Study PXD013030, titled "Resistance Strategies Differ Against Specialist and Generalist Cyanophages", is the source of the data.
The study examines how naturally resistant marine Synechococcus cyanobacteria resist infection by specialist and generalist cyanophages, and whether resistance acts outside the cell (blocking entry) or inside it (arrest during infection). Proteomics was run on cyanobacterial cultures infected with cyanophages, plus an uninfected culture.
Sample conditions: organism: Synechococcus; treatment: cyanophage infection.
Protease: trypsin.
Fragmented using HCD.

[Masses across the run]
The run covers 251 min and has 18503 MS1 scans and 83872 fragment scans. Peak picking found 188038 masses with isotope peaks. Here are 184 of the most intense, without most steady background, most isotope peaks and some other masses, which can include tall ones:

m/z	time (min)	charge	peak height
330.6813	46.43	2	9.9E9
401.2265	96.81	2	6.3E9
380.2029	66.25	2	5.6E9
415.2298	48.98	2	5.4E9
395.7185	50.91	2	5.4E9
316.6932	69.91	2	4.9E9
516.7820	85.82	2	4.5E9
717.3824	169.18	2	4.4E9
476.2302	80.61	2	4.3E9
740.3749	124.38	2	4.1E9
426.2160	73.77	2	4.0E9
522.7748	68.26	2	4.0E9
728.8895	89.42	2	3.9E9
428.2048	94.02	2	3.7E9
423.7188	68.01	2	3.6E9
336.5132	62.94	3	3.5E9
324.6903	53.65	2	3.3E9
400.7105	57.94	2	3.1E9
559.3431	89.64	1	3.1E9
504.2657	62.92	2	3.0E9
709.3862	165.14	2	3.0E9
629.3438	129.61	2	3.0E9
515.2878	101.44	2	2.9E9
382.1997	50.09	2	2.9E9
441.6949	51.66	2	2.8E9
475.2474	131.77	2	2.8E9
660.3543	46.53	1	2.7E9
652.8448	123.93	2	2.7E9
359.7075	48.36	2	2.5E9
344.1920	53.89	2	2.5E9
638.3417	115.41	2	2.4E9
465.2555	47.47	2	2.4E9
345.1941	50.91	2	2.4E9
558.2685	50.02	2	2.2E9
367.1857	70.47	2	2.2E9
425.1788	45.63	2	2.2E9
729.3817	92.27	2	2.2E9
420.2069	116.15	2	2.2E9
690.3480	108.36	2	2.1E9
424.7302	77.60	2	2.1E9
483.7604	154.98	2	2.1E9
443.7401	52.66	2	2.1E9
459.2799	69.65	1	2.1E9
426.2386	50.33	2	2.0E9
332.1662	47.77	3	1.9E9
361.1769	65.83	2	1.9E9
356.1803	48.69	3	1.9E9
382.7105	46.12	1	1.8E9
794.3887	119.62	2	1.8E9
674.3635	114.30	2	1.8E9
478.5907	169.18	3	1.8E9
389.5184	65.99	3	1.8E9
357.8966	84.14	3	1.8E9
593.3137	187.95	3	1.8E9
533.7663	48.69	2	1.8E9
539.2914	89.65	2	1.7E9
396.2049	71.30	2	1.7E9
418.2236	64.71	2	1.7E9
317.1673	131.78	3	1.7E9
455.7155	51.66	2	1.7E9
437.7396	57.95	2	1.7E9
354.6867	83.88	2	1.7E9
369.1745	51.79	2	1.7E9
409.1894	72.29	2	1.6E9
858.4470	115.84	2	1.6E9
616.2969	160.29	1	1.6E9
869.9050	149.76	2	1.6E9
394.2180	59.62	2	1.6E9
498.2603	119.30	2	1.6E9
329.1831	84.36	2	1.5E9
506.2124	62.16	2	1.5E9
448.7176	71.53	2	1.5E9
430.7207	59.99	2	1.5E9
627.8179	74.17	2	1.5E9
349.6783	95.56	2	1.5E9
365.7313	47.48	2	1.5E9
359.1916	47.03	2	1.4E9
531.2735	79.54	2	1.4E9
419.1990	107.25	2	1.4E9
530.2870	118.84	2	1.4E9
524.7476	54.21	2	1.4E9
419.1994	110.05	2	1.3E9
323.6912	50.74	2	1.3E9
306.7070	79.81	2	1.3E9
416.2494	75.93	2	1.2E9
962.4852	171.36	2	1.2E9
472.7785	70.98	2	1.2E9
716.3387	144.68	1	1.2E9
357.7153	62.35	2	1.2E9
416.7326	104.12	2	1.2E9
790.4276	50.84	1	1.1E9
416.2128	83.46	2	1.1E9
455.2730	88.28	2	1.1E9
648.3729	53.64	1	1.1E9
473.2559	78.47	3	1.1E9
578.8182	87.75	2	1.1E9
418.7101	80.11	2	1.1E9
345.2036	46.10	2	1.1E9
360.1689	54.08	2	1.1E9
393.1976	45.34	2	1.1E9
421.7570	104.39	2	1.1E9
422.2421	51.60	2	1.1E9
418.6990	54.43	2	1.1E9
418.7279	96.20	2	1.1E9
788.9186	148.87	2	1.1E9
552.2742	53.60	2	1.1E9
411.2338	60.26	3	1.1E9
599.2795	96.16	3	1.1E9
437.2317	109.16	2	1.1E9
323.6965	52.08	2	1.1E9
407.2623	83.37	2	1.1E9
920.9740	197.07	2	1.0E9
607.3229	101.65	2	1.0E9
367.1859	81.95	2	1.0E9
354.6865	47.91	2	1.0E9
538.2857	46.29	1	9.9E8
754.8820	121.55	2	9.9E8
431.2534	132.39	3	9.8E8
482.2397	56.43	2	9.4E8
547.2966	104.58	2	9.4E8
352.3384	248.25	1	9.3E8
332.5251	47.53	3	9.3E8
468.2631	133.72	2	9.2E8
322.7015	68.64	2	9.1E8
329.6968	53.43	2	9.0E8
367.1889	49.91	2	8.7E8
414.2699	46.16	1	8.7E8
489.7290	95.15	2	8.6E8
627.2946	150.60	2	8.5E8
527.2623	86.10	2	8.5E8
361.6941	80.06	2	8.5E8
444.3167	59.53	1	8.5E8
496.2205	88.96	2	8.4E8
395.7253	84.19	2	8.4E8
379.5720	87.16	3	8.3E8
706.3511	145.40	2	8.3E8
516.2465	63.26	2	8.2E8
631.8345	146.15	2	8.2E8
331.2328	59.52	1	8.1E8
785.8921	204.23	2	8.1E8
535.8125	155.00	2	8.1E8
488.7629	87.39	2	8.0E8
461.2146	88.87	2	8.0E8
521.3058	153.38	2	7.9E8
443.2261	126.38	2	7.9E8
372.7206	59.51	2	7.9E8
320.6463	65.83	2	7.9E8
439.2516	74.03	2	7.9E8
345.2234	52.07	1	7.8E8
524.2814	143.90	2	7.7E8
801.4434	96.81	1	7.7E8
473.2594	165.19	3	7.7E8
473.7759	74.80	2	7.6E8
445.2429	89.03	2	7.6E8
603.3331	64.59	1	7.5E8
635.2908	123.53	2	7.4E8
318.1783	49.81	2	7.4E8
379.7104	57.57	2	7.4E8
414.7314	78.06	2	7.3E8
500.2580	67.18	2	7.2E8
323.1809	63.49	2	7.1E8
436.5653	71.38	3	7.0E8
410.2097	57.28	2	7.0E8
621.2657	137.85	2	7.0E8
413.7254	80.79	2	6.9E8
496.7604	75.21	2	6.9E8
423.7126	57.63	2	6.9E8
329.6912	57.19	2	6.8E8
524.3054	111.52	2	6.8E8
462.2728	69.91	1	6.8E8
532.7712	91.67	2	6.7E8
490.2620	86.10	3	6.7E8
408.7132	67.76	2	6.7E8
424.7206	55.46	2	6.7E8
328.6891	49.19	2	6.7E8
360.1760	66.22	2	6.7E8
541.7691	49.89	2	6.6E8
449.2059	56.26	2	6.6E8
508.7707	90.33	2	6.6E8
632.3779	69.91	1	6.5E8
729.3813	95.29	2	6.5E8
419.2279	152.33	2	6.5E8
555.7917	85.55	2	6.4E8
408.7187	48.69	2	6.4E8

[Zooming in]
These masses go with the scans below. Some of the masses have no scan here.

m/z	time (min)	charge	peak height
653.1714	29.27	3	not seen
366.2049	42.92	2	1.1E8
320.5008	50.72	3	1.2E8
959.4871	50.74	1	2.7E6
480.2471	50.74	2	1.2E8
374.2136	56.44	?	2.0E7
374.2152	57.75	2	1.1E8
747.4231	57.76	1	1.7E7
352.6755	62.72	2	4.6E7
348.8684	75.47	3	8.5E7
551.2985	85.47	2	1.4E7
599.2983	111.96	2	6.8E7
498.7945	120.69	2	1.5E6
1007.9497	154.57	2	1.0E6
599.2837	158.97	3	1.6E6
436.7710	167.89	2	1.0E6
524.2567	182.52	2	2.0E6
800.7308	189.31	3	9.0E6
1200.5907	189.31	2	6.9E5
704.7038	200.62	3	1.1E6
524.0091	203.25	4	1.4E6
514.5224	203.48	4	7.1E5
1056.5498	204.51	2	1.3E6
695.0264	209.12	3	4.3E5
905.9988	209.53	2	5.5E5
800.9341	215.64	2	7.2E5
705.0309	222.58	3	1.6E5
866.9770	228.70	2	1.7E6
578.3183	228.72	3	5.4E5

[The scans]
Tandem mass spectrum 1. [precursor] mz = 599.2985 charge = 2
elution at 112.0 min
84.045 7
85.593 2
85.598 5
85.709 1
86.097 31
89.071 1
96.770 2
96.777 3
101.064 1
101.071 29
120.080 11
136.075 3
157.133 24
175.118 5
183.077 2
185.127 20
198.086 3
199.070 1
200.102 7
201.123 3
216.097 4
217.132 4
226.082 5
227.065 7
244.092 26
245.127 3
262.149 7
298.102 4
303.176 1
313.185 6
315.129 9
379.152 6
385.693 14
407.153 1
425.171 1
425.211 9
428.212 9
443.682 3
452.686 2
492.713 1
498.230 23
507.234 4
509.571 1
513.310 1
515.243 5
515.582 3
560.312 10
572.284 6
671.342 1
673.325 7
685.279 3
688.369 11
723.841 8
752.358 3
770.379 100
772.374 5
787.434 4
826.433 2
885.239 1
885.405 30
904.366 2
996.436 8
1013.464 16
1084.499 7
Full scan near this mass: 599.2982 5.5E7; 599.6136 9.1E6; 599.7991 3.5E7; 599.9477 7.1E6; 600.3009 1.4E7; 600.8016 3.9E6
Proposed sequence: LAQDPTFYSR
Probability correct: 99%
Runners-up: none close
Labelled peaks: 84.045 Q-NH3 immonium | 86.097 L/I immonium | 101.071 Q immonium | 120.080 F immonium | 136.075 Y immonium | 157.133 a2 | 175.118 y1 | 185.127 b2 | 200.102 AQ internal | 216.097 QD-CO internal | 244.092 QD internal | 262.149 y2 | 313.185 b3 | 315.129 AQD internal | 385.693 y6^2+ | 425.211 y3 | 428.212 b4 | 498.230 y8-H2O^2+ | 507.234 y8^2+ | 572.284 y4 | 673.325 y5 | 770.379 y6 | 885.405 y7 | 996.436 y8-NH3 | 1013.464 y8 | 1084.499 y9

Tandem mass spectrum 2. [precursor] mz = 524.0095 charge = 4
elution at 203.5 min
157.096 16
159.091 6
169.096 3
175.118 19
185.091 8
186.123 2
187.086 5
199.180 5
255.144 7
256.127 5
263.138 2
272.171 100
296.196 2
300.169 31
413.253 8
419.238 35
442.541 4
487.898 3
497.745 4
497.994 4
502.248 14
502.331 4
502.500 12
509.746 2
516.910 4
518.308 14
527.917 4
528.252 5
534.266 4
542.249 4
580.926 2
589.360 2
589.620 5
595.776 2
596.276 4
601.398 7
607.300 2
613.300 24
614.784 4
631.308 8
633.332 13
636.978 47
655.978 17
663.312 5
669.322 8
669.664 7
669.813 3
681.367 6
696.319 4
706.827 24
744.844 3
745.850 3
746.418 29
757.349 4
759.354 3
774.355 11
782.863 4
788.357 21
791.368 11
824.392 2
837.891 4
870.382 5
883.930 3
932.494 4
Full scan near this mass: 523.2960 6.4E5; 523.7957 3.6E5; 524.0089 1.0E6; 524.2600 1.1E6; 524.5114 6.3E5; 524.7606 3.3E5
Proposed sequence: SPAAGKPFFLVGSDYVFPR with a calcium ion in place of two protons (+37.947 Da); the site is not settled
Probability correct: 90%
Runners-up: none close
Labelled peaks: 157.096 a2 | 169.096 PA internal | 175.118 y1 | 185.091 b2 | 186.123 GK internal | 255.144 y2-NH3 | 256.127 b3 | 263.138 YV internal | 272.171 y2 | 419.238 y3 | 502.248 y18^4+ | 502.500 y18^4+ 13C | 518.308 y4 | 589.620 y15^3+ | 595.776 y10^2+ | 613.300 y16^3+ | 636.978 y17^3+ | 681.367 y5 | 706.827 b14^2+ | 782.863 y13-NH3^2+ | 788.357 b15^2+ | 791.368 y13^2+ | 837.891 b16^2+ | 883.930 y15^2+

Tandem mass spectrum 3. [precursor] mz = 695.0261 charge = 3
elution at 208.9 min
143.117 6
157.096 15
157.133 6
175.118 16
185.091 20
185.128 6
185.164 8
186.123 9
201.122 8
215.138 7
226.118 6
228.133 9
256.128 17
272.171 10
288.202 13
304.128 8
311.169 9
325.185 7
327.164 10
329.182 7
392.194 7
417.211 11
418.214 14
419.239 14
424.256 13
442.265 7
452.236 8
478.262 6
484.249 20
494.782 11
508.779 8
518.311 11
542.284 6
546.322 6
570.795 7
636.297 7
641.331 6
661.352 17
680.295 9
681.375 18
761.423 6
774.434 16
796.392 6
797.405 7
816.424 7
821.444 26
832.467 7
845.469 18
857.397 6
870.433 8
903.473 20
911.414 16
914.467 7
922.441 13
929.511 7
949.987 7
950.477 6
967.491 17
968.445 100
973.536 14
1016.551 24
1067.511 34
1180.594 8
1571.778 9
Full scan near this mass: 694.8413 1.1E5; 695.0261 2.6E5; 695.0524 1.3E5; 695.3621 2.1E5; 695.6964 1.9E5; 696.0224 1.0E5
Compared with scan 2, this peptide measures about 9.95 Da lighter. The peaks in common include that scan's b2, b3, y1, y2, y3, y4 and y5.
Proposed sequence: SPAAGKPFFLVGS(+27.99)DYVFPR
Probability correct: 90%
Runners-up: none close
Labelled peaks: 157.096 a2 | 175.118 y1 | 185.091 b2 | 186.123 GK internal | 228.133 a3 | 256.128 b3 | 272.171 y2 | 327.164 b4 | 392.194 PFF internal | 419.239 y3 | 452.236 b9^2+ | 508.779 b10^2+ | 518.311 y4 | 681.375 y5 | 796.392 y6 | 870.433 y15-NH3^2+ | 903.473 b9 | 911.414 y7 | 914.467 y16^2+ | 949.987 y17^2+ | 968.445 y8 | 1016.551 b10 | 1067.511 y9 | 1180.594 y10 | 1571.778 y13

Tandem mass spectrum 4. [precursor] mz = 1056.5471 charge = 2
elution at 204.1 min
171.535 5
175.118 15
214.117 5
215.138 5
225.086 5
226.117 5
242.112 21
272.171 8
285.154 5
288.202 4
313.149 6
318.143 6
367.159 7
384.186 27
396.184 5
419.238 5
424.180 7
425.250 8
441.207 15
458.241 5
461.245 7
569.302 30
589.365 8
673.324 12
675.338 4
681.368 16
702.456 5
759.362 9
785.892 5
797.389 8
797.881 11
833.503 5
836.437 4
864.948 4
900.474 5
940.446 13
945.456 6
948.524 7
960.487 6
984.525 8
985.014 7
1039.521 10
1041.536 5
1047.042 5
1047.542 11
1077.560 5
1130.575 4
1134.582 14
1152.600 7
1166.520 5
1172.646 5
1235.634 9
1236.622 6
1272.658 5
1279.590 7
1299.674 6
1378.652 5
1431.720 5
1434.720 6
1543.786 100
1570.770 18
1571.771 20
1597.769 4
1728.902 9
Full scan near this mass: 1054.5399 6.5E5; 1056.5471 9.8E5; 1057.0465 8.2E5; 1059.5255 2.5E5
Relative to scan 2, the neutral mass is about 19.07 Da heavier. Recurring here: scan 2's y1, y2, y3 and y5.
Proposed sequence: (+57.02)-SPAAGKPFFLVGSDYVFPR
Probability correct: 70%
Runners-up: none close
Labelled peaks: 175.118 y1 | 214.117 a2 | 242.112 b2 | 272.171 y2 | 285.154 a3 | 313.149 b3 | 384.186 b4 | 419.238 y3 | 425.250 PAAGK internal | 441.207 b5 | 569.302 b6 | 681.368 y5 | 836.437 y14^2+ | 864.948 y15^2+ | 900.474 y16^2+ | 940.446 y8 | 960.487 b9 | 984.525 y18^2+ | 1039.521 y9 | 1047.542 precursor-H2O^2+ | 1134.582 y10-H2O | 1152.600 y10 | 1172.646 b11 | 1299.674 y11 | 1431.720 b14 | 1543.786 y13 | 1728.902 y15

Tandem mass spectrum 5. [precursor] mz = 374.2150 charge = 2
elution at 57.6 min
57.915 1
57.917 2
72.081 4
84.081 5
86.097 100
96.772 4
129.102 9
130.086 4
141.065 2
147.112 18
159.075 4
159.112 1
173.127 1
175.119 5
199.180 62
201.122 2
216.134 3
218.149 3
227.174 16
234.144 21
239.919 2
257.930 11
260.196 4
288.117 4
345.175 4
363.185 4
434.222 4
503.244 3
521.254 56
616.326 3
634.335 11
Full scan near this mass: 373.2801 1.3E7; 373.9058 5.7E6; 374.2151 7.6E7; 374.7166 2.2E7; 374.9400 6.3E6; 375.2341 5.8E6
Proposed sequence: LLSAESK
Probability correct: 99%
Runners-up: none close
Labelled peaks: 84.081 K-NH3 immonium | 86.097 L/I immonium | 129.102 y1-H2O | 130.086 y1-NH3 | 141.065 SA-H2O internal | 147.112 y1 | 159.075 SA internal | 173.127 LS-CO internal | 199.180 a2 | 201.122 LS internal | 216.134 y2-H2O | 227.174 b2 | 234.144 y2 | 288.117 SAE internal | 345.175 y3-H2O | 363.185 y3 | 434.222 y4 | 503.244 y5-H2O | 521.254 y5 | 616.326 y6-H2O | 634.335 y6

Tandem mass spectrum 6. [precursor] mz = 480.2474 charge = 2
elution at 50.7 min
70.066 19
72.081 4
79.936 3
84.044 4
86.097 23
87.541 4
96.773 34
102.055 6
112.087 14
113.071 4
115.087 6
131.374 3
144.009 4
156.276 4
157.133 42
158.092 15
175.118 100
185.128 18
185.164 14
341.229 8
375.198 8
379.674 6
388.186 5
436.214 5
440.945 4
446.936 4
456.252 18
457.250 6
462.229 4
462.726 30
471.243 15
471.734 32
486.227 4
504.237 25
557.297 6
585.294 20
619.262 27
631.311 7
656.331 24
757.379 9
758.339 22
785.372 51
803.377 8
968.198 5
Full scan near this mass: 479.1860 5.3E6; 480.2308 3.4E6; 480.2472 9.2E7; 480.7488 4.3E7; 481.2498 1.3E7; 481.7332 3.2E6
Proposed sequence: ALRDEAER
Probability correct: 99%
Runners-up: none close
Labelled peaks: 84.044 E-H2O immonium | 86.097 L/I immonium | 102.055 E immonium | 112.087 R-NH3 immonium | 157.133 a2 | 158.092 y1-NH3 | 175.118 y1 | 185.128 b2 | 341.229 b3 | 375.198 y3 | 379.674 y6-NH3^2+ | 388.186 y6^2+ | 436.214 y7-NH3^2+ | 456.252 b4 | 471.243 precursor-H2O^2+ | 471.734 precursor-NH3^2+ | 486.227 y4-H2O | 504.237 y4 | 557.297 a5 | 585.294 b5 | 619.262 y5 | 656.331 b6 | 757.379 a7 | 758.339 y6-NH3 | 785.372 b7

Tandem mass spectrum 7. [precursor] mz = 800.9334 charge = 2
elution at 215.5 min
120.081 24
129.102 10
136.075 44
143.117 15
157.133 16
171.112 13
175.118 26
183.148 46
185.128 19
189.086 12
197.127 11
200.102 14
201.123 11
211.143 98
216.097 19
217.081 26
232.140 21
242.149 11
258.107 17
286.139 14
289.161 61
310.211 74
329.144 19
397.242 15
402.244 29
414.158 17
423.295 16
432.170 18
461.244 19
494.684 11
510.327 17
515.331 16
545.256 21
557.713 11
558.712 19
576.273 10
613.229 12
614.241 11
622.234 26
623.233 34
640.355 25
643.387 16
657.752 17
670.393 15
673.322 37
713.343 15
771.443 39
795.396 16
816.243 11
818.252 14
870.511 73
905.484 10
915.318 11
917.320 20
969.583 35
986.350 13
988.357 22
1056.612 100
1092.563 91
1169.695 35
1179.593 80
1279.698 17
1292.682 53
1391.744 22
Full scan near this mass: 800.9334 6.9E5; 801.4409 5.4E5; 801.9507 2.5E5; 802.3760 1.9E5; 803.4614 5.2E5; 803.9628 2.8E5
Proposed sequence: DTSQLSVVQQLIGGR
Probability correct: 99%
Runners-up: none close
Labelled peaks: 175.118 y1 | 189.086 a2 | 217.081 b2 | 232.140 y2 | 289.161 y3 | 402.244 y4 | 414.158 b4-H2O | 432.170 b4 | 515.331 y5 | 545.256 b5 | 643.387 y6 | 713.343 b7-H2O | 771.443 y7 | 870.511 y8 | 969.583 y9 | 1056.612 y10 | 1169.695 y11

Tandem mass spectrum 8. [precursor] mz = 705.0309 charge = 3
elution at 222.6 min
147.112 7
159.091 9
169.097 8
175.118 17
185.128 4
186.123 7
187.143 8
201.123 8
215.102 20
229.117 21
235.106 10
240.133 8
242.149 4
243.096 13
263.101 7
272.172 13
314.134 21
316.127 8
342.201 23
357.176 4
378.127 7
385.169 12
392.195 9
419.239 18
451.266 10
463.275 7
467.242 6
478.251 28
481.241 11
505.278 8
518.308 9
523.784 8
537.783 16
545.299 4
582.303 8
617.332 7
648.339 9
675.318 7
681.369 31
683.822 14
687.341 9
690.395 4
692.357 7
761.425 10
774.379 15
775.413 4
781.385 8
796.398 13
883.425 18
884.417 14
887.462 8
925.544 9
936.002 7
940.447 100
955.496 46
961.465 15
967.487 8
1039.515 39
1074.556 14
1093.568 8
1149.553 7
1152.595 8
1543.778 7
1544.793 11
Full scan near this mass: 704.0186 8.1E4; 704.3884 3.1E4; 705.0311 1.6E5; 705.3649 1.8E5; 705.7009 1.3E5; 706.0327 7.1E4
Proposed sequence: no reliable match

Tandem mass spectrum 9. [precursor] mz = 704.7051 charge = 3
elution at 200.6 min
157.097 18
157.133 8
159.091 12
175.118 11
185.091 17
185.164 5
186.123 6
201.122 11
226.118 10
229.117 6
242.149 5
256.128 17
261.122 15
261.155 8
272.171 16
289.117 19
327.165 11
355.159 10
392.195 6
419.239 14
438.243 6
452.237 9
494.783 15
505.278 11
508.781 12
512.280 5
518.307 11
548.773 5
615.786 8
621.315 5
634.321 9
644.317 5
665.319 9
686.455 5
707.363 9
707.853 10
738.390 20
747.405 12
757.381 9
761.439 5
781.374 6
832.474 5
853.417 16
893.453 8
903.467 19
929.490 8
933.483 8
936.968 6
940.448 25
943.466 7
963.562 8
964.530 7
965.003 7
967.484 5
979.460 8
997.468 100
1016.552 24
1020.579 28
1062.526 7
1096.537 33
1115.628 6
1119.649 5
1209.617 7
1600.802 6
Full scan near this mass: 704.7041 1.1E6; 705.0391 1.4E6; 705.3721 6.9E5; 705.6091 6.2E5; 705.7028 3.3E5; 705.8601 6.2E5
Against scan 2, the neutral mass is about 19.08 Da heavier. Recurring here: that scan's b2, b3, y1, y2, y3 and y4.
Proposed sequence: SPAAGKPFFLVGSD(+57.02)YVFPR
Probability correct: 55%
Runners-up: none close
Labelled peaks: 157.097 a2 | 175.118 y1 | 185.091 b2 | 186.123 GK internal | 256.128 b3 | 272.171 y2 | 327.165 b4 | 392.195 PFF internal | 419.239 y3 | 452.237 b9^2+ | 505.278 PFFL internal | 508.781 b10^2+ | 512.280 b6 | 518.307 y4 | 548.773 y9^2+ | 707.363 b14-H2O^2+ | 707.853 b14-NH3^2+ | 738.390 b8-H2O | 853.417 y6 | 903.467 b9 | 940.448 y7 | 979.460 y8-H2O | 997.468 y8 | 1016.552 b10 | 1096.537 y9 | 1115.628 b11 | 1209.617 y10 | 1600.802 y13

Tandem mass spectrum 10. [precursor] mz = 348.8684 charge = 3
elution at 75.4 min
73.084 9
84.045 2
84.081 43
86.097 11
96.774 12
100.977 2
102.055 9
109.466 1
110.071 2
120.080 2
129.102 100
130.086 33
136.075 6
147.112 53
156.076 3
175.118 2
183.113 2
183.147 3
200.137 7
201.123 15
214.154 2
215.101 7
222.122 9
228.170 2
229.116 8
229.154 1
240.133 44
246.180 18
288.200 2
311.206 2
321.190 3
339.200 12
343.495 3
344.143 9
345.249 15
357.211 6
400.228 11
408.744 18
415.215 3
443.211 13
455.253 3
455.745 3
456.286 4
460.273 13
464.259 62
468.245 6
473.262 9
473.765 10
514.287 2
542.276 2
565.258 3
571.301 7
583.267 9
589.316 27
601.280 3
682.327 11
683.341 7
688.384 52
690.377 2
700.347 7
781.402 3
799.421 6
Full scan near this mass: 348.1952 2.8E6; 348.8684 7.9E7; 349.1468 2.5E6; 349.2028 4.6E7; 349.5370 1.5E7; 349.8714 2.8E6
Proposed sequence: VEKVEDVVK
Probability correct: 99%
Runners-up: none close
Labelled peaks: 84.045 E-H2O immonium | 84.081 K-NH3 immonium | 102.055 E immonium | 129.102 y1-H2O | 130.086 y1-NH3 | 147.112 y1 | 201.123 a2 | 215.101 DV internal | 228.170 y2-H2O | 229.116 b2 | 229.154 y2-NH3 | 246.180 y2 | 339.200 b3-H2O | 344.143 VED internal | 345.249 y3 | 357.211 b3 | 400.228 y7-NH3^2+ | 408.744 y7^2+ | 443.211 VEDV internal | 456.286 b4 | 460.273 y4 | 464.259 y8-H2O^2+ | 473.262 y8^2+ | 473.765 y8^2+ 13C | 571.301 y5-H2O | 589.316 y5 | 688.384 y6 | 700.347 b6 | 781.402 b7-H2O | 799.421 b7

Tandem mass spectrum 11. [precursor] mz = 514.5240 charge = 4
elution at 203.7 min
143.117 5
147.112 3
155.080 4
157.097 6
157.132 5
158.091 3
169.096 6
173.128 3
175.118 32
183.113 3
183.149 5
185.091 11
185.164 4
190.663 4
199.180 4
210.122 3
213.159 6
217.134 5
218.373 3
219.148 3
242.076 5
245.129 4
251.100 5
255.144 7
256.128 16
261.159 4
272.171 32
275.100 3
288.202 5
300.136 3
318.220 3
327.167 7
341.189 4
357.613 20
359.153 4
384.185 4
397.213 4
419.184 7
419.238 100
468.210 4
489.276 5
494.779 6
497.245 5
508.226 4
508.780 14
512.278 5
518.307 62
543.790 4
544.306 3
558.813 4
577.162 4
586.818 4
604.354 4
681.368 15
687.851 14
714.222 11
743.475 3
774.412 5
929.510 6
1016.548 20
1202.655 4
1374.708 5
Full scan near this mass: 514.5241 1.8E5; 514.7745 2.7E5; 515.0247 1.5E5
Relative to scan 3, the neutral mass is about 27.99 Da lighter. Shared peaks include scan 3's b4, b10, b10^2+, y1, y2, y3, y4 and y5.
Proposed sequence: SPAAGKPFFLVGSDYVFPR
Probability correct: 99%
Runners-up: none close
Labelled peaks: 157.097 a2 | 158.091 y1-NH3 | 169.096 PA internal | 175.118 y1 | 185.091 b2 | 185.164 LV-CO internal | 210.122 y3^2+ | 213.159 LV internal | 217.134 PF-CO internal | 245.129 PF internal | 255.144 y2-NH3 | 256.128 b3 | 261.159 FL internal | 272.171 y2 | 327.167 b4 | 341.189 y5^2+ | 359.153 VGSD internal | 384.185 b5 | 419.238 y3 | 508.780 b10^2+ | 512.278 b6 | 518.307 y4 | 586.818 b12^2+ | 681.368 y5 | 687.851 b14^2+ | 1016.548 b10 | 1374.708 b14

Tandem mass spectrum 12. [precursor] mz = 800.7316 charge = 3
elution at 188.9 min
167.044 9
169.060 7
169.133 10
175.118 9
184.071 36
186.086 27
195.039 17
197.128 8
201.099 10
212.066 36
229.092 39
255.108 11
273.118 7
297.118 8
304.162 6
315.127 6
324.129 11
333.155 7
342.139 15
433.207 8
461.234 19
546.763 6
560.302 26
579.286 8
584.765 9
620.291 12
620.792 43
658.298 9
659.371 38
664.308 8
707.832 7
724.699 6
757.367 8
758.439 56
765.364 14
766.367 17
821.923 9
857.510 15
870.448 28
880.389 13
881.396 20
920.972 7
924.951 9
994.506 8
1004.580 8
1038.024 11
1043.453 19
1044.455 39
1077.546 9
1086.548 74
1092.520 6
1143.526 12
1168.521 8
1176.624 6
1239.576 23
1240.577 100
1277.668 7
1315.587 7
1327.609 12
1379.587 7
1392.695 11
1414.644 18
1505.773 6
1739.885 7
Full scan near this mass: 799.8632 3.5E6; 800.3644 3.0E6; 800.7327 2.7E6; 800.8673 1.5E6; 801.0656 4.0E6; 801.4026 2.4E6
Proposed sequence: NNPSFTPHLDTGDFVVVVNAEK
Probability correct: 99%
Runners-up: none close
Labelled peaks: 201.099 a2 | 212.066 b2-NH3 | 229.092 b2 | 297.118 NAE-H2O internal | 315.127 NAE internal | 433.207 PSFT internal | 461.234 y4 | 560.302 y5 | 659.371 y6 | 724.699 y20^3+ | 758.439 y7 | 821.923 y15^2+ | 857.510 y8 | 870.448 y16^2+ | 920.972 y17^2+ | 994.506 y18^2+ | 1004.580 y9 | 1038.024 y19^2+ | 1077.546 y20-H2O^2+ | 1086.548 y20^2+ | 1176.624 y11 | 1277.668 y12 | 1379.587 b13-NH3 | 1392.695 y13 | 1505.773 y14 | 1739.885 y16
Apparently also in the isolation window: ANSSPVYDWFQER [z=2] - 175.118 y1 | 186.086 b2 | 273.118 b3 | 304.162 y2 | 579.286 y4 | 765.364 y5 | 880.389 y6 | 1043.453 y7 | 1239.576 y9

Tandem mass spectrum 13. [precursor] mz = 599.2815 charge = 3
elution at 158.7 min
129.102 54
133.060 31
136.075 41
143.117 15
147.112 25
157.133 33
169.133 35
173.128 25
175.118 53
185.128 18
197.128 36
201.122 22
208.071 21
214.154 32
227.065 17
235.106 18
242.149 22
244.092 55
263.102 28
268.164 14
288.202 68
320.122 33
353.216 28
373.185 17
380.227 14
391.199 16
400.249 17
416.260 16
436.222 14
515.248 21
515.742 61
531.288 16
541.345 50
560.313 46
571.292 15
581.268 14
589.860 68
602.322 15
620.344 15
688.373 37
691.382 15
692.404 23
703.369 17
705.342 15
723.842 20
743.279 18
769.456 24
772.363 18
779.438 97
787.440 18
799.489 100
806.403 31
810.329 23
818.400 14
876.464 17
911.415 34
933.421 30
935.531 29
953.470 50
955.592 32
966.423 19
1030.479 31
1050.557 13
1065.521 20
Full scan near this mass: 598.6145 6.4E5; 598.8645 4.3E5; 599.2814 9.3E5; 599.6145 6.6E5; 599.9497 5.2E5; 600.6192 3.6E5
Proposed sequence: unidentified

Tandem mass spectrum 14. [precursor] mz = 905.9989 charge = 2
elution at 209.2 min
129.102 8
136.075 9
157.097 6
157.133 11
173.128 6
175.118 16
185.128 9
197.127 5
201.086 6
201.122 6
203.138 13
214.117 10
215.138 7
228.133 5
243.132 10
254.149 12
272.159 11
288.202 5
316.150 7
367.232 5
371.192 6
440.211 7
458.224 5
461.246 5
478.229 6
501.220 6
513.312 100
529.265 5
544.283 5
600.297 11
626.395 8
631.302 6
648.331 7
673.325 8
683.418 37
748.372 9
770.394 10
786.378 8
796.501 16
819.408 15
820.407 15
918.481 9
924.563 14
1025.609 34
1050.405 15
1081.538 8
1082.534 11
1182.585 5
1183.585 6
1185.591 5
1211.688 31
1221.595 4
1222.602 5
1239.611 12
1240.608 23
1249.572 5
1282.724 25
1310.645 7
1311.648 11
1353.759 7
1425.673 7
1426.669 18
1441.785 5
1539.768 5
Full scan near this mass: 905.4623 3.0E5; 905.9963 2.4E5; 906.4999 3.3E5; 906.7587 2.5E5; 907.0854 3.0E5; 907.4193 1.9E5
Proposed sequence: unknown

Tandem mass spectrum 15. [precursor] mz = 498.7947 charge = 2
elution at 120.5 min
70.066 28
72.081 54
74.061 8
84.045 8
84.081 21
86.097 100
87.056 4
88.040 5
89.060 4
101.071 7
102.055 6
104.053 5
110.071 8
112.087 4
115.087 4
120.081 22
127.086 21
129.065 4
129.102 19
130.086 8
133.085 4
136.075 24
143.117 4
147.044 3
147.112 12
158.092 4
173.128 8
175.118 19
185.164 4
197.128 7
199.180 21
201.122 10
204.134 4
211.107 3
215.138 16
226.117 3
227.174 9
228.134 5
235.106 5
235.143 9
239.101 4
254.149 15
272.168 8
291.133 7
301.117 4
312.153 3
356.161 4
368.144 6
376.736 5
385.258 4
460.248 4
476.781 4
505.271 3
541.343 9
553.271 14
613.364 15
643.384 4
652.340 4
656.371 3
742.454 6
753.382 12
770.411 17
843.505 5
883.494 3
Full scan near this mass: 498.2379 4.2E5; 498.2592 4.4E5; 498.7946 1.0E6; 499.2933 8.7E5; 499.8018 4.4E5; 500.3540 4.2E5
Proposed sequence: ILNDGVIPR
Probability correct: 99%
Runners-up: none close
Labelled peaks: 70.066 P immonium | 72.081 V immonium | 86.097 L/I immonium | 87.056 N immonium | 88.040 D immonium | 112.087 R-NH3 immonium | 158.092 y1-NH3 | 175.118 y1 | 199.180 a2 | 227.174 b2 | 228.134 LN internal | 272.168 y2 | 385.258 y3 | 541.343 y5 | 656.371 y6 | 753.382 y7-NH3 | 770.411 y7 | 883.494 y8

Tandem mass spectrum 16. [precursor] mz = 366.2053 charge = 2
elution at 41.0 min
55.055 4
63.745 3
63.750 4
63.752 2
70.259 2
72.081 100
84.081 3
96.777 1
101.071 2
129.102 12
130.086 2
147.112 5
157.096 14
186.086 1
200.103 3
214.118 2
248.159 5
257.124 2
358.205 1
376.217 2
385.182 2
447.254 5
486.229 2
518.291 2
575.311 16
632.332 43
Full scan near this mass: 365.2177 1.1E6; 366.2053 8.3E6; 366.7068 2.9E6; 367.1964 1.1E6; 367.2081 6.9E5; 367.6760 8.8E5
Proposed sequence: VGGAAQTK
Probability correct: 99%
Runners-up: none close
Labelled peaks: 72.081 V immonium | 84.081 K-NH3 immonium | 101.071 Q immonium | 129.102 a2 | 130.086 y1-NH3 | 147.112 y1 | 157.096 b2 | 186.086 GGA internal | 200.103 AQ internal | 214.118 b3 | 248.159 y2 | 257.124 GGAA internal | 358.205 y3-H2O | 376.217 y3 | 447.254 y4 | 518.291 y5 | 575.311 y6 | 632.332 y7

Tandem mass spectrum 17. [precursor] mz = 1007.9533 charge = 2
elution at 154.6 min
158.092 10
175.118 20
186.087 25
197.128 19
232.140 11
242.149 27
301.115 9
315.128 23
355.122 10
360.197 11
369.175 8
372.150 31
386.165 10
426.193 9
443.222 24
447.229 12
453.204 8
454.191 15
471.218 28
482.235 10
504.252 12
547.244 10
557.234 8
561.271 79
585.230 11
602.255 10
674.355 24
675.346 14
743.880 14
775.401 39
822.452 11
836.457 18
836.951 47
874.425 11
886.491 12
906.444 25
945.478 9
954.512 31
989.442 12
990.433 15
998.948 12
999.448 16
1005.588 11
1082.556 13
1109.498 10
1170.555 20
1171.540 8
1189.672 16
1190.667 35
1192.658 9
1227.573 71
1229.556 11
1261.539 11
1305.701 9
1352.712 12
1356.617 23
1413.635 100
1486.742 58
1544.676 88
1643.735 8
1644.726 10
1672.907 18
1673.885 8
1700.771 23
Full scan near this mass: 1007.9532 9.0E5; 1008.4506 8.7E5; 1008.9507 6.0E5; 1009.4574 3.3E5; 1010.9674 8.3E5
Proposed sequence: NAEGVMGEGYTMTIGGSQGR
Probability correct: 99%
Runners-up: none close
Labelled peaks: 158.092 a2 | 175.118 y1 | 186.087 b2 | 232.140 y2 | 315.128 b3 | 355.122 b4-NH3 | 360.197 y3 | 372.150 b4 | 443.222 a5 | 447.229 y4 | 453.204 b5-H2O | 454.191 b5-NH3 | 471.218 b5 | 504.252 y5 | 561.271 y6 | 585.230 b6-NH3 | 602.255 b6 | 674.355 y7 | 775.401 y8 | 906.444 y9 | 998.948 precursor-H2O^2+ | 999.448 precursor-H2O^2+ 13C | 1170.555 y11 | 1227.573 y12 | 1356.617 y13 | 1413.635 y14 | 1544.676 y15 | 1643.735 y16 | 1644.726 y16 13C | 1700.771 y17

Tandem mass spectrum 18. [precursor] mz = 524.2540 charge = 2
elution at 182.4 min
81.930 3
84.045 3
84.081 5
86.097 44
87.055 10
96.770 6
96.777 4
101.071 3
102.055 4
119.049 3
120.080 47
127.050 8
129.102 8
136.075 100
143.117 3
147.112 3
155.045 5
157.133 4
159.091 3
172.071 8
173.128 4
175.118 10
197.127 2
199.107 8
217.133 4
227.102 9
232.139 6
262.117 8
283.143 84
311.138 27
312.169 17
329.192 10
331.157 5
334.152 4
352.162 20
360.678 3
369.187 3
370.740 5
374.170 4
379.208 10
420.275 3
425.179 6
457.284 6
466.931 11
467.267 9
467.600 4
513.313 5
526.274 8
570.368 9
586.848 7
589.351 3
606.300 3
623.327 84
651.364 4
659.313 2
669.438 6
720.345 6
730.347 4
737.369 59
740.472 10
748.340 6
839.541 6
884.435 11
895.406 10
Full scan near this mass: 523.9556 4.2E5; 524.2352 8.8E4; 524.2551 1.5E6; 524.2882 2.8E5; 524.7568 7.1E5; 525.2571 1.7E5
Proposed sequence: YFNPFFGR
Probability correct: 99%
Runners-up: none close
Labelled peaks: 87.055 N immonium | 120.080 F immonium | 136.075 Y immonium | 175.118 y1 | 232.139 y2 | 262.117 FN internal | 283.143 a2 | 311.138 b2 | 312.169 y5^2+ | 352.162 FFG internal | 360.678 y6-NH3^2+ | 369.187 y6^2+ | 379.208 y3 | 425.179 b3 | 526.274 y4 | 606.300 y5-NH3 | 623.327 y5 | 720.345 y6-NH3 | 737.369 y6 | 884.435 y7
Apparently also in the isolation window: GNPEFWVAVIKPGR [z=3] - 172.071 b2 | 329.192 y3 | 457.284 y4 | 570.368 y5 | 669.438 y6 | 740.472 y7 | 839.541 y8

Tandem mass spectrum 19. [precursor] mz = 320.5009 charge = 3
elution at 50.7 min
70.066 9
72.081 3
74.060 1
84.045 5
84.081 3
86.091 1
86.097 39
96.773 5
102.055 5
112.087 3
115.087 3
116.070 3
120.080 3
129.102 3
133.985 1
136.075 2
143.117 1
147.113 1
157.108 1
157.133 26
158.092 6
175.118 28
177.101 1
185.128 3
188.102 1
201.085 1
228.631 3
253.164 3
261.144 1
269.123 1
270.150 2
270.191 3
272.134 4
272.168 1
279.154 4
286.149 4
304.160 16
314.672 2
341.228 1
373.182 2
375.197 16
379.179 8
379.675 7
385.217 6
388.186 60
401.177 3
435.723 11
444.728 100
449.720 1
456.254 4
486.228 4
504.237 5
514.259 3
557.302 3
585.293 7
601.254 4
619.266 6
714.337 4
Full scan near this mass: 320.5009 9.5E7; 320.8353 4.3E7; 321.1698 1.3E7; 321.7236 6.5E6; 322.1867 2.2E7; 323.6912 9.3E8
Same neutral mass as scan 6, in a different charge state and at about the same time. Shared peaks include that scan's b3, b4, b5, y1, y3, y4, y5 and y6^2+.
Proposed sequence: ALRDEAER
Probability correct: 99%
Runners-up: none close
Labelled peaks: 84.045 E-H2O immonium | 86.097 L/I immonium | 102.055 E immonium | 112.087 R-NH3 immonium | 157.108 y1-H2O | 157.133 a2 | 158.092 y1-NH3 | 175.118 y1 | 185.128 b2 | 188.102 y3^2+ | 201.085 EA internal | 228.631 b4^2+ | 270.191 LR internal | 272.134 RD internal | 286.149 y2-H2O | 304.160 y2 | 341.228 b3 | 375.197 y3 | 379.179 y6-H2O^2+ | 379.675 y6-NH3^2+ | 385.217 LRD internal | 388.186 y6^2+ | 401.177 RDE internal | 435.723 y7-H2O^2+ | 444.728 y7^2+ | 456.254 b4 | 486.228 y4-H2O | 504.237 y4 | 514.259 LRDE internal | 557.302 a5 | 585.293 b5 | 601.254 y5-H2O | 619.266 y5

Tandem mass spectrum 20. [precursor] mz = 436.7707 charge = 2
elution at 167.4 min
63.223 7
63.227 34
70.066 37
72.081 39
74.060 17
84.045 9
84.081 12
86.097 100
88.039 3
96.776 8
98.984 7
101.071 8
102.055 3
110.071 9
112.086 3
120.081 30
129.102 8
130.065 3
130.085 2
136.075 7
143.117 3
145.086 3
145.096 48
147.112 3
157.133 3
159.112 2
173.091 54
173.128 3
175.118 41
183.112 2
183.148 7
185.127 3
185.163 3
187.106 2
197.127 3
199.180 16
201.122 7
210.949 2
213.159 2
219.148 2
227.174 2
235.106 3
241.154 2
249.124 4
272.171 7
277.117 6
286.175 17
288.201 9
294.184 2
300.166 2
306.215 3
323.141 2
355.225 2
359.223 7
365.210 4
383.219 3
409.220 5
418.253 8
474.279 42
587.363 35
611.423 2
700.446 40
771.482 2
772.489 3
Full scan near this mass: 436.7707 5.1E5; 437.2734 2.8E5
Proposed sequence: TALIWIR
Probability correct: 99%
Runners-up: none close
Labelled peaks: 74.060 a1 | 86.097 L/I immonium | 112.086 R-NH3 immonium | 145.096 a2 | 157.133 AL-CO internal | 173.091 b2 | 175.118 y1 | 185.127 AL internal | 199.180 LI-CO internal | 227.174 LI internal | 286.175 b3 | 288.201 y2 | 294.184 y4^2+ | 474.279 y3 | 587.363 y4 | 700.446 y5 | 771.482 y6

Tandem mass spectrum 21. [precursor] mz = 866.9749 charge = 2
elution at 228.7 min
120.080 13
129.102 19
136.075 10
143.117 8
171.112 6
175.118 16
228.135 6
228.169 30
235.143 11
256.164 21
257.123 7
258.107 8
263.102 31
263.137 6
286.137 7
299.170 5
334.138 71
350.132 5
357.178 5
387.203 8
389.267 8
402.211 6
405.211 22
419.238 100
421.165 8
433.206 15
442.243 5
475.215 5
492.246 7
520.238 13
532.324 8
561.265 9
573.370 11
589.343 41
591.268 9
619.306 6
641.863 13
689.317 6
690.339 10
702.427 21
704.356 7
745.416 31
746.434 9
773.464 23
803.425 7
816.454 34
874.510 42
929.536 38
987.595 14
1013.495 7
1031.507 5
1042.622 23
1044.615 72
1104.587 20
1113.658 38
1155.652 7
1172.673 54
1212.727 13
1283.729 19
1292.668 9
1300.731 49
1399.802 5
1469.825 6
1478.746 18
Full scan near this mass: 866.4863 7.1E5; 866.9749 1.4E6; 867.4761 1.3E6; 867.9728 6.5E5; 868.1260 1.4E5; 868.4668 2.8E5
Proposed sequence: FDAVQQGLTALGIPFR
Probability correct: 99%
Runners-up: none close
Labelled peaks: 120.080 F immonium | 143.117 AV-CO internal | 171.112 AV internal | 175.118 y1 | 228.135 VQ internal | 257.123 QQ internal | 263.102 b2 | 286.137 DAV internal | 299.170 AVQ internal | 334.138 b3 | 402.211 y3-NH3 | 405.211 a4 | 419.238 y3 | 433.206 b4 | 532.324 y4 | 561.265 b5 | 589.343 y5 | 641.863 y12-H2O^2+ | 689.317 b6 | 702.427 y6 | 773.464 y7 | 874.510 y8 | 987.595 y9 | 1013.495 b10-H2O | 1031.507 b10 | 1044.615 y10 | 1155.652 y11-NH3 | 1172.673 y11 | 1300.731 y12 | 1399.802 y13
Apparently also in the isolation window: VYGEAVAILAGDALLTR [z=2] - 263.137 b2 | 520.238 b5 | 573.370 y5 | 619.306 b6 | 690.339 b7 | 745.416 y7 | 803.425 b8 | 816.454 y8 | 929.536 y9 | 1042.622 y10 | 1113.658 y11 | 1212.727 y12 | 1469.825 y15

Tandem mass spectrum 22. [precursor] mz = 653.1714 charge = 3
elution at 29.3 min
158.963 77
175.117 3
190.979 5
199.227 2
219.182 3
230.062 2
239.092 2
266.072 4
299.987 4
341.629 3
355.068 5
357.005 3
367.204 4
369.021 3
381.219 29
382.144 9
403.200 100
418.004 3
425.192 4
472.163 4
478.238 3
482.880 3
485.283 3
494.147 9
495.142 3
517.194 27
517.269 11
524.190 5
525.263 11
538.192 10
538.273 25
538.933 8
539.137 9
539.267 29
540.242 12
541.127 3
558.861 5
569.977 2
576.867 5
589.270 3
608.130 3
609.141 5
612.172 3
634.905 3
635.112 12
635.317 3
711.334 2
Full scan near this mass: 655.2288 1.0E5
Proposed sequence: unidentified

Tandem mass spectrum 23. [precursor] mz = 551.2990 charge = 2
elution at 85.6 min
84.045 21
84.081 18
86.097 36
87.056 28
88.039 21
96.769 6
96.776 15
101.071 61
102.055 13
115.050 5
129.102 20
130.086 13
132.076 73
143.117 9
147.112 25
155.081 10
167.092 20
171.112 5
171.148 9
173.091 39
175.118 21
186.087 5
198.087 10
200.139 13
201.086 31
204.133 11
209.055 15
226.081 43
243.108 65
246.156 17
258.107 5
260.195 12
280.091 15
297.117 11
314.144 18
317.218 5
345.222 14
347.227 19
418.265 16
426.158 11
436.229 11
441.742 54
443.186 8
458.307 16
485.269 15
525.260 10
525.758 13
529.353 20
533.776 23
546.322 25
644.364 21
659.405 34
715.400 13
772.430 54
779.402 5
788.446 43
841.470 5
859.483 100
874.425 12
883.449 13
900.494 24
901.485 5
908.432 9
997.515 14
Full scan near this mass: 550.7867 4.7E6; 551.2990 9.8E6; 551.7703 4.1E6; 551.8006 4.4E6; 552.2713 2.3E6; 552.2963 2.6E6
Proposed sequence: NQAEIQASIK
Probability correct: 99%
Runners-up: none close
Labelled peaks: 84.045 E-H2O immonium | 84.081 K-NH3 immonium | 86.097 L/I immonium | 87.056 a1 | 101.071 Q immonium | 102.055 E immonium | 129.102 y1-H2O | 130.086 y1-NH3 | 147.112 y1 | 226.081 b2-NH3 | 243.108 b2 | 260.195 y2 | 297.117 b3-NH3 | 314.144 b3 | 347.227 y3 | 418.265 y4 | 426.158 b4-NH3 | 443.186 b4 | 485.269 y9-H2O^2+ | 546.322 y5 | 659.405 y6 | 788.446 y7 | 841.470 y8-H2O | 859.483 y8

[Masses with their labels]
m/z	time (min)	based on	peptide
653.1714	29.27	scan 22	unknown
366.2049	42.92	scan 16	VGGAAQTK
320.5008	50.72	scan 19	ALRDEAER
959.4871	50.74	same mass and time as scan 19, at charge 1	ALRDEAER
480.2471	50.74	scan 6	ALRDEAER
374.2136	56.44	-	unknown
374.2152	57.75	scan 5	LLSAESK
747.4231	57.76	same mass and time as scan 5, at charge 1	LLSAESK
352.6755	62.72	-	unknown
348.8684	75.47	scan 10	VEKVEDVVK
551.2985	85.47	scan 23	NQAEIQASIK
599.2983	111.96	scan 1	LAQDPTFYSR
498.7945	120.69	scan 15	ILNDGVIPR
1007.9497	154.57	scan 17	NAEGVMGEGYTMTIGGSQGR
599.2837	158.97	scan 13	unknown
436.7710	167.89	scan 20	TALIWIR
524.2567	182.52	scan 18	YFNPFFGR
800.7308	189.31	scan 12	NNPSFTPHLDTGDFVVVVNAEK
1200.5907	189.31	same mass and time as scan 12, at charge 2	NNPSFTPHLDTGDFVVVVNAEK
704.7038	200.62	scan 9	SPAAGKPFFLVGSD(+57.02)YVFPR (uncertain)
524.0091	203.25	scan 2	SPAAGKPFFLVGSDYVFPR and a calcium ion in place of two protons (+37.947 Da), position not fixed by the fragments
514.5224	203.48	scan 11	SPAAGKPFFLVGSDYVFPR
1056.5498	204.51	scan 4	(+57.02)-SPAAGKPFFLVGSDYVFPR (uncertain)
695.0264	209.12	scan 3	SPAAGKPFFLVGS(+27.99)DYVFPR
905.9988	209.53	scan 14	unknown
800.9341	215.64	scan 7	DTSQLSVVQQLIGGR
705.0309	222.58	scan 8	unknown
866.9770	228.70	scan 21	FDAVQQGLTALGIPFR
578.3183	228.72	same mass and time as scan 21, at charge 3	FDAVQQGLTALGIPFR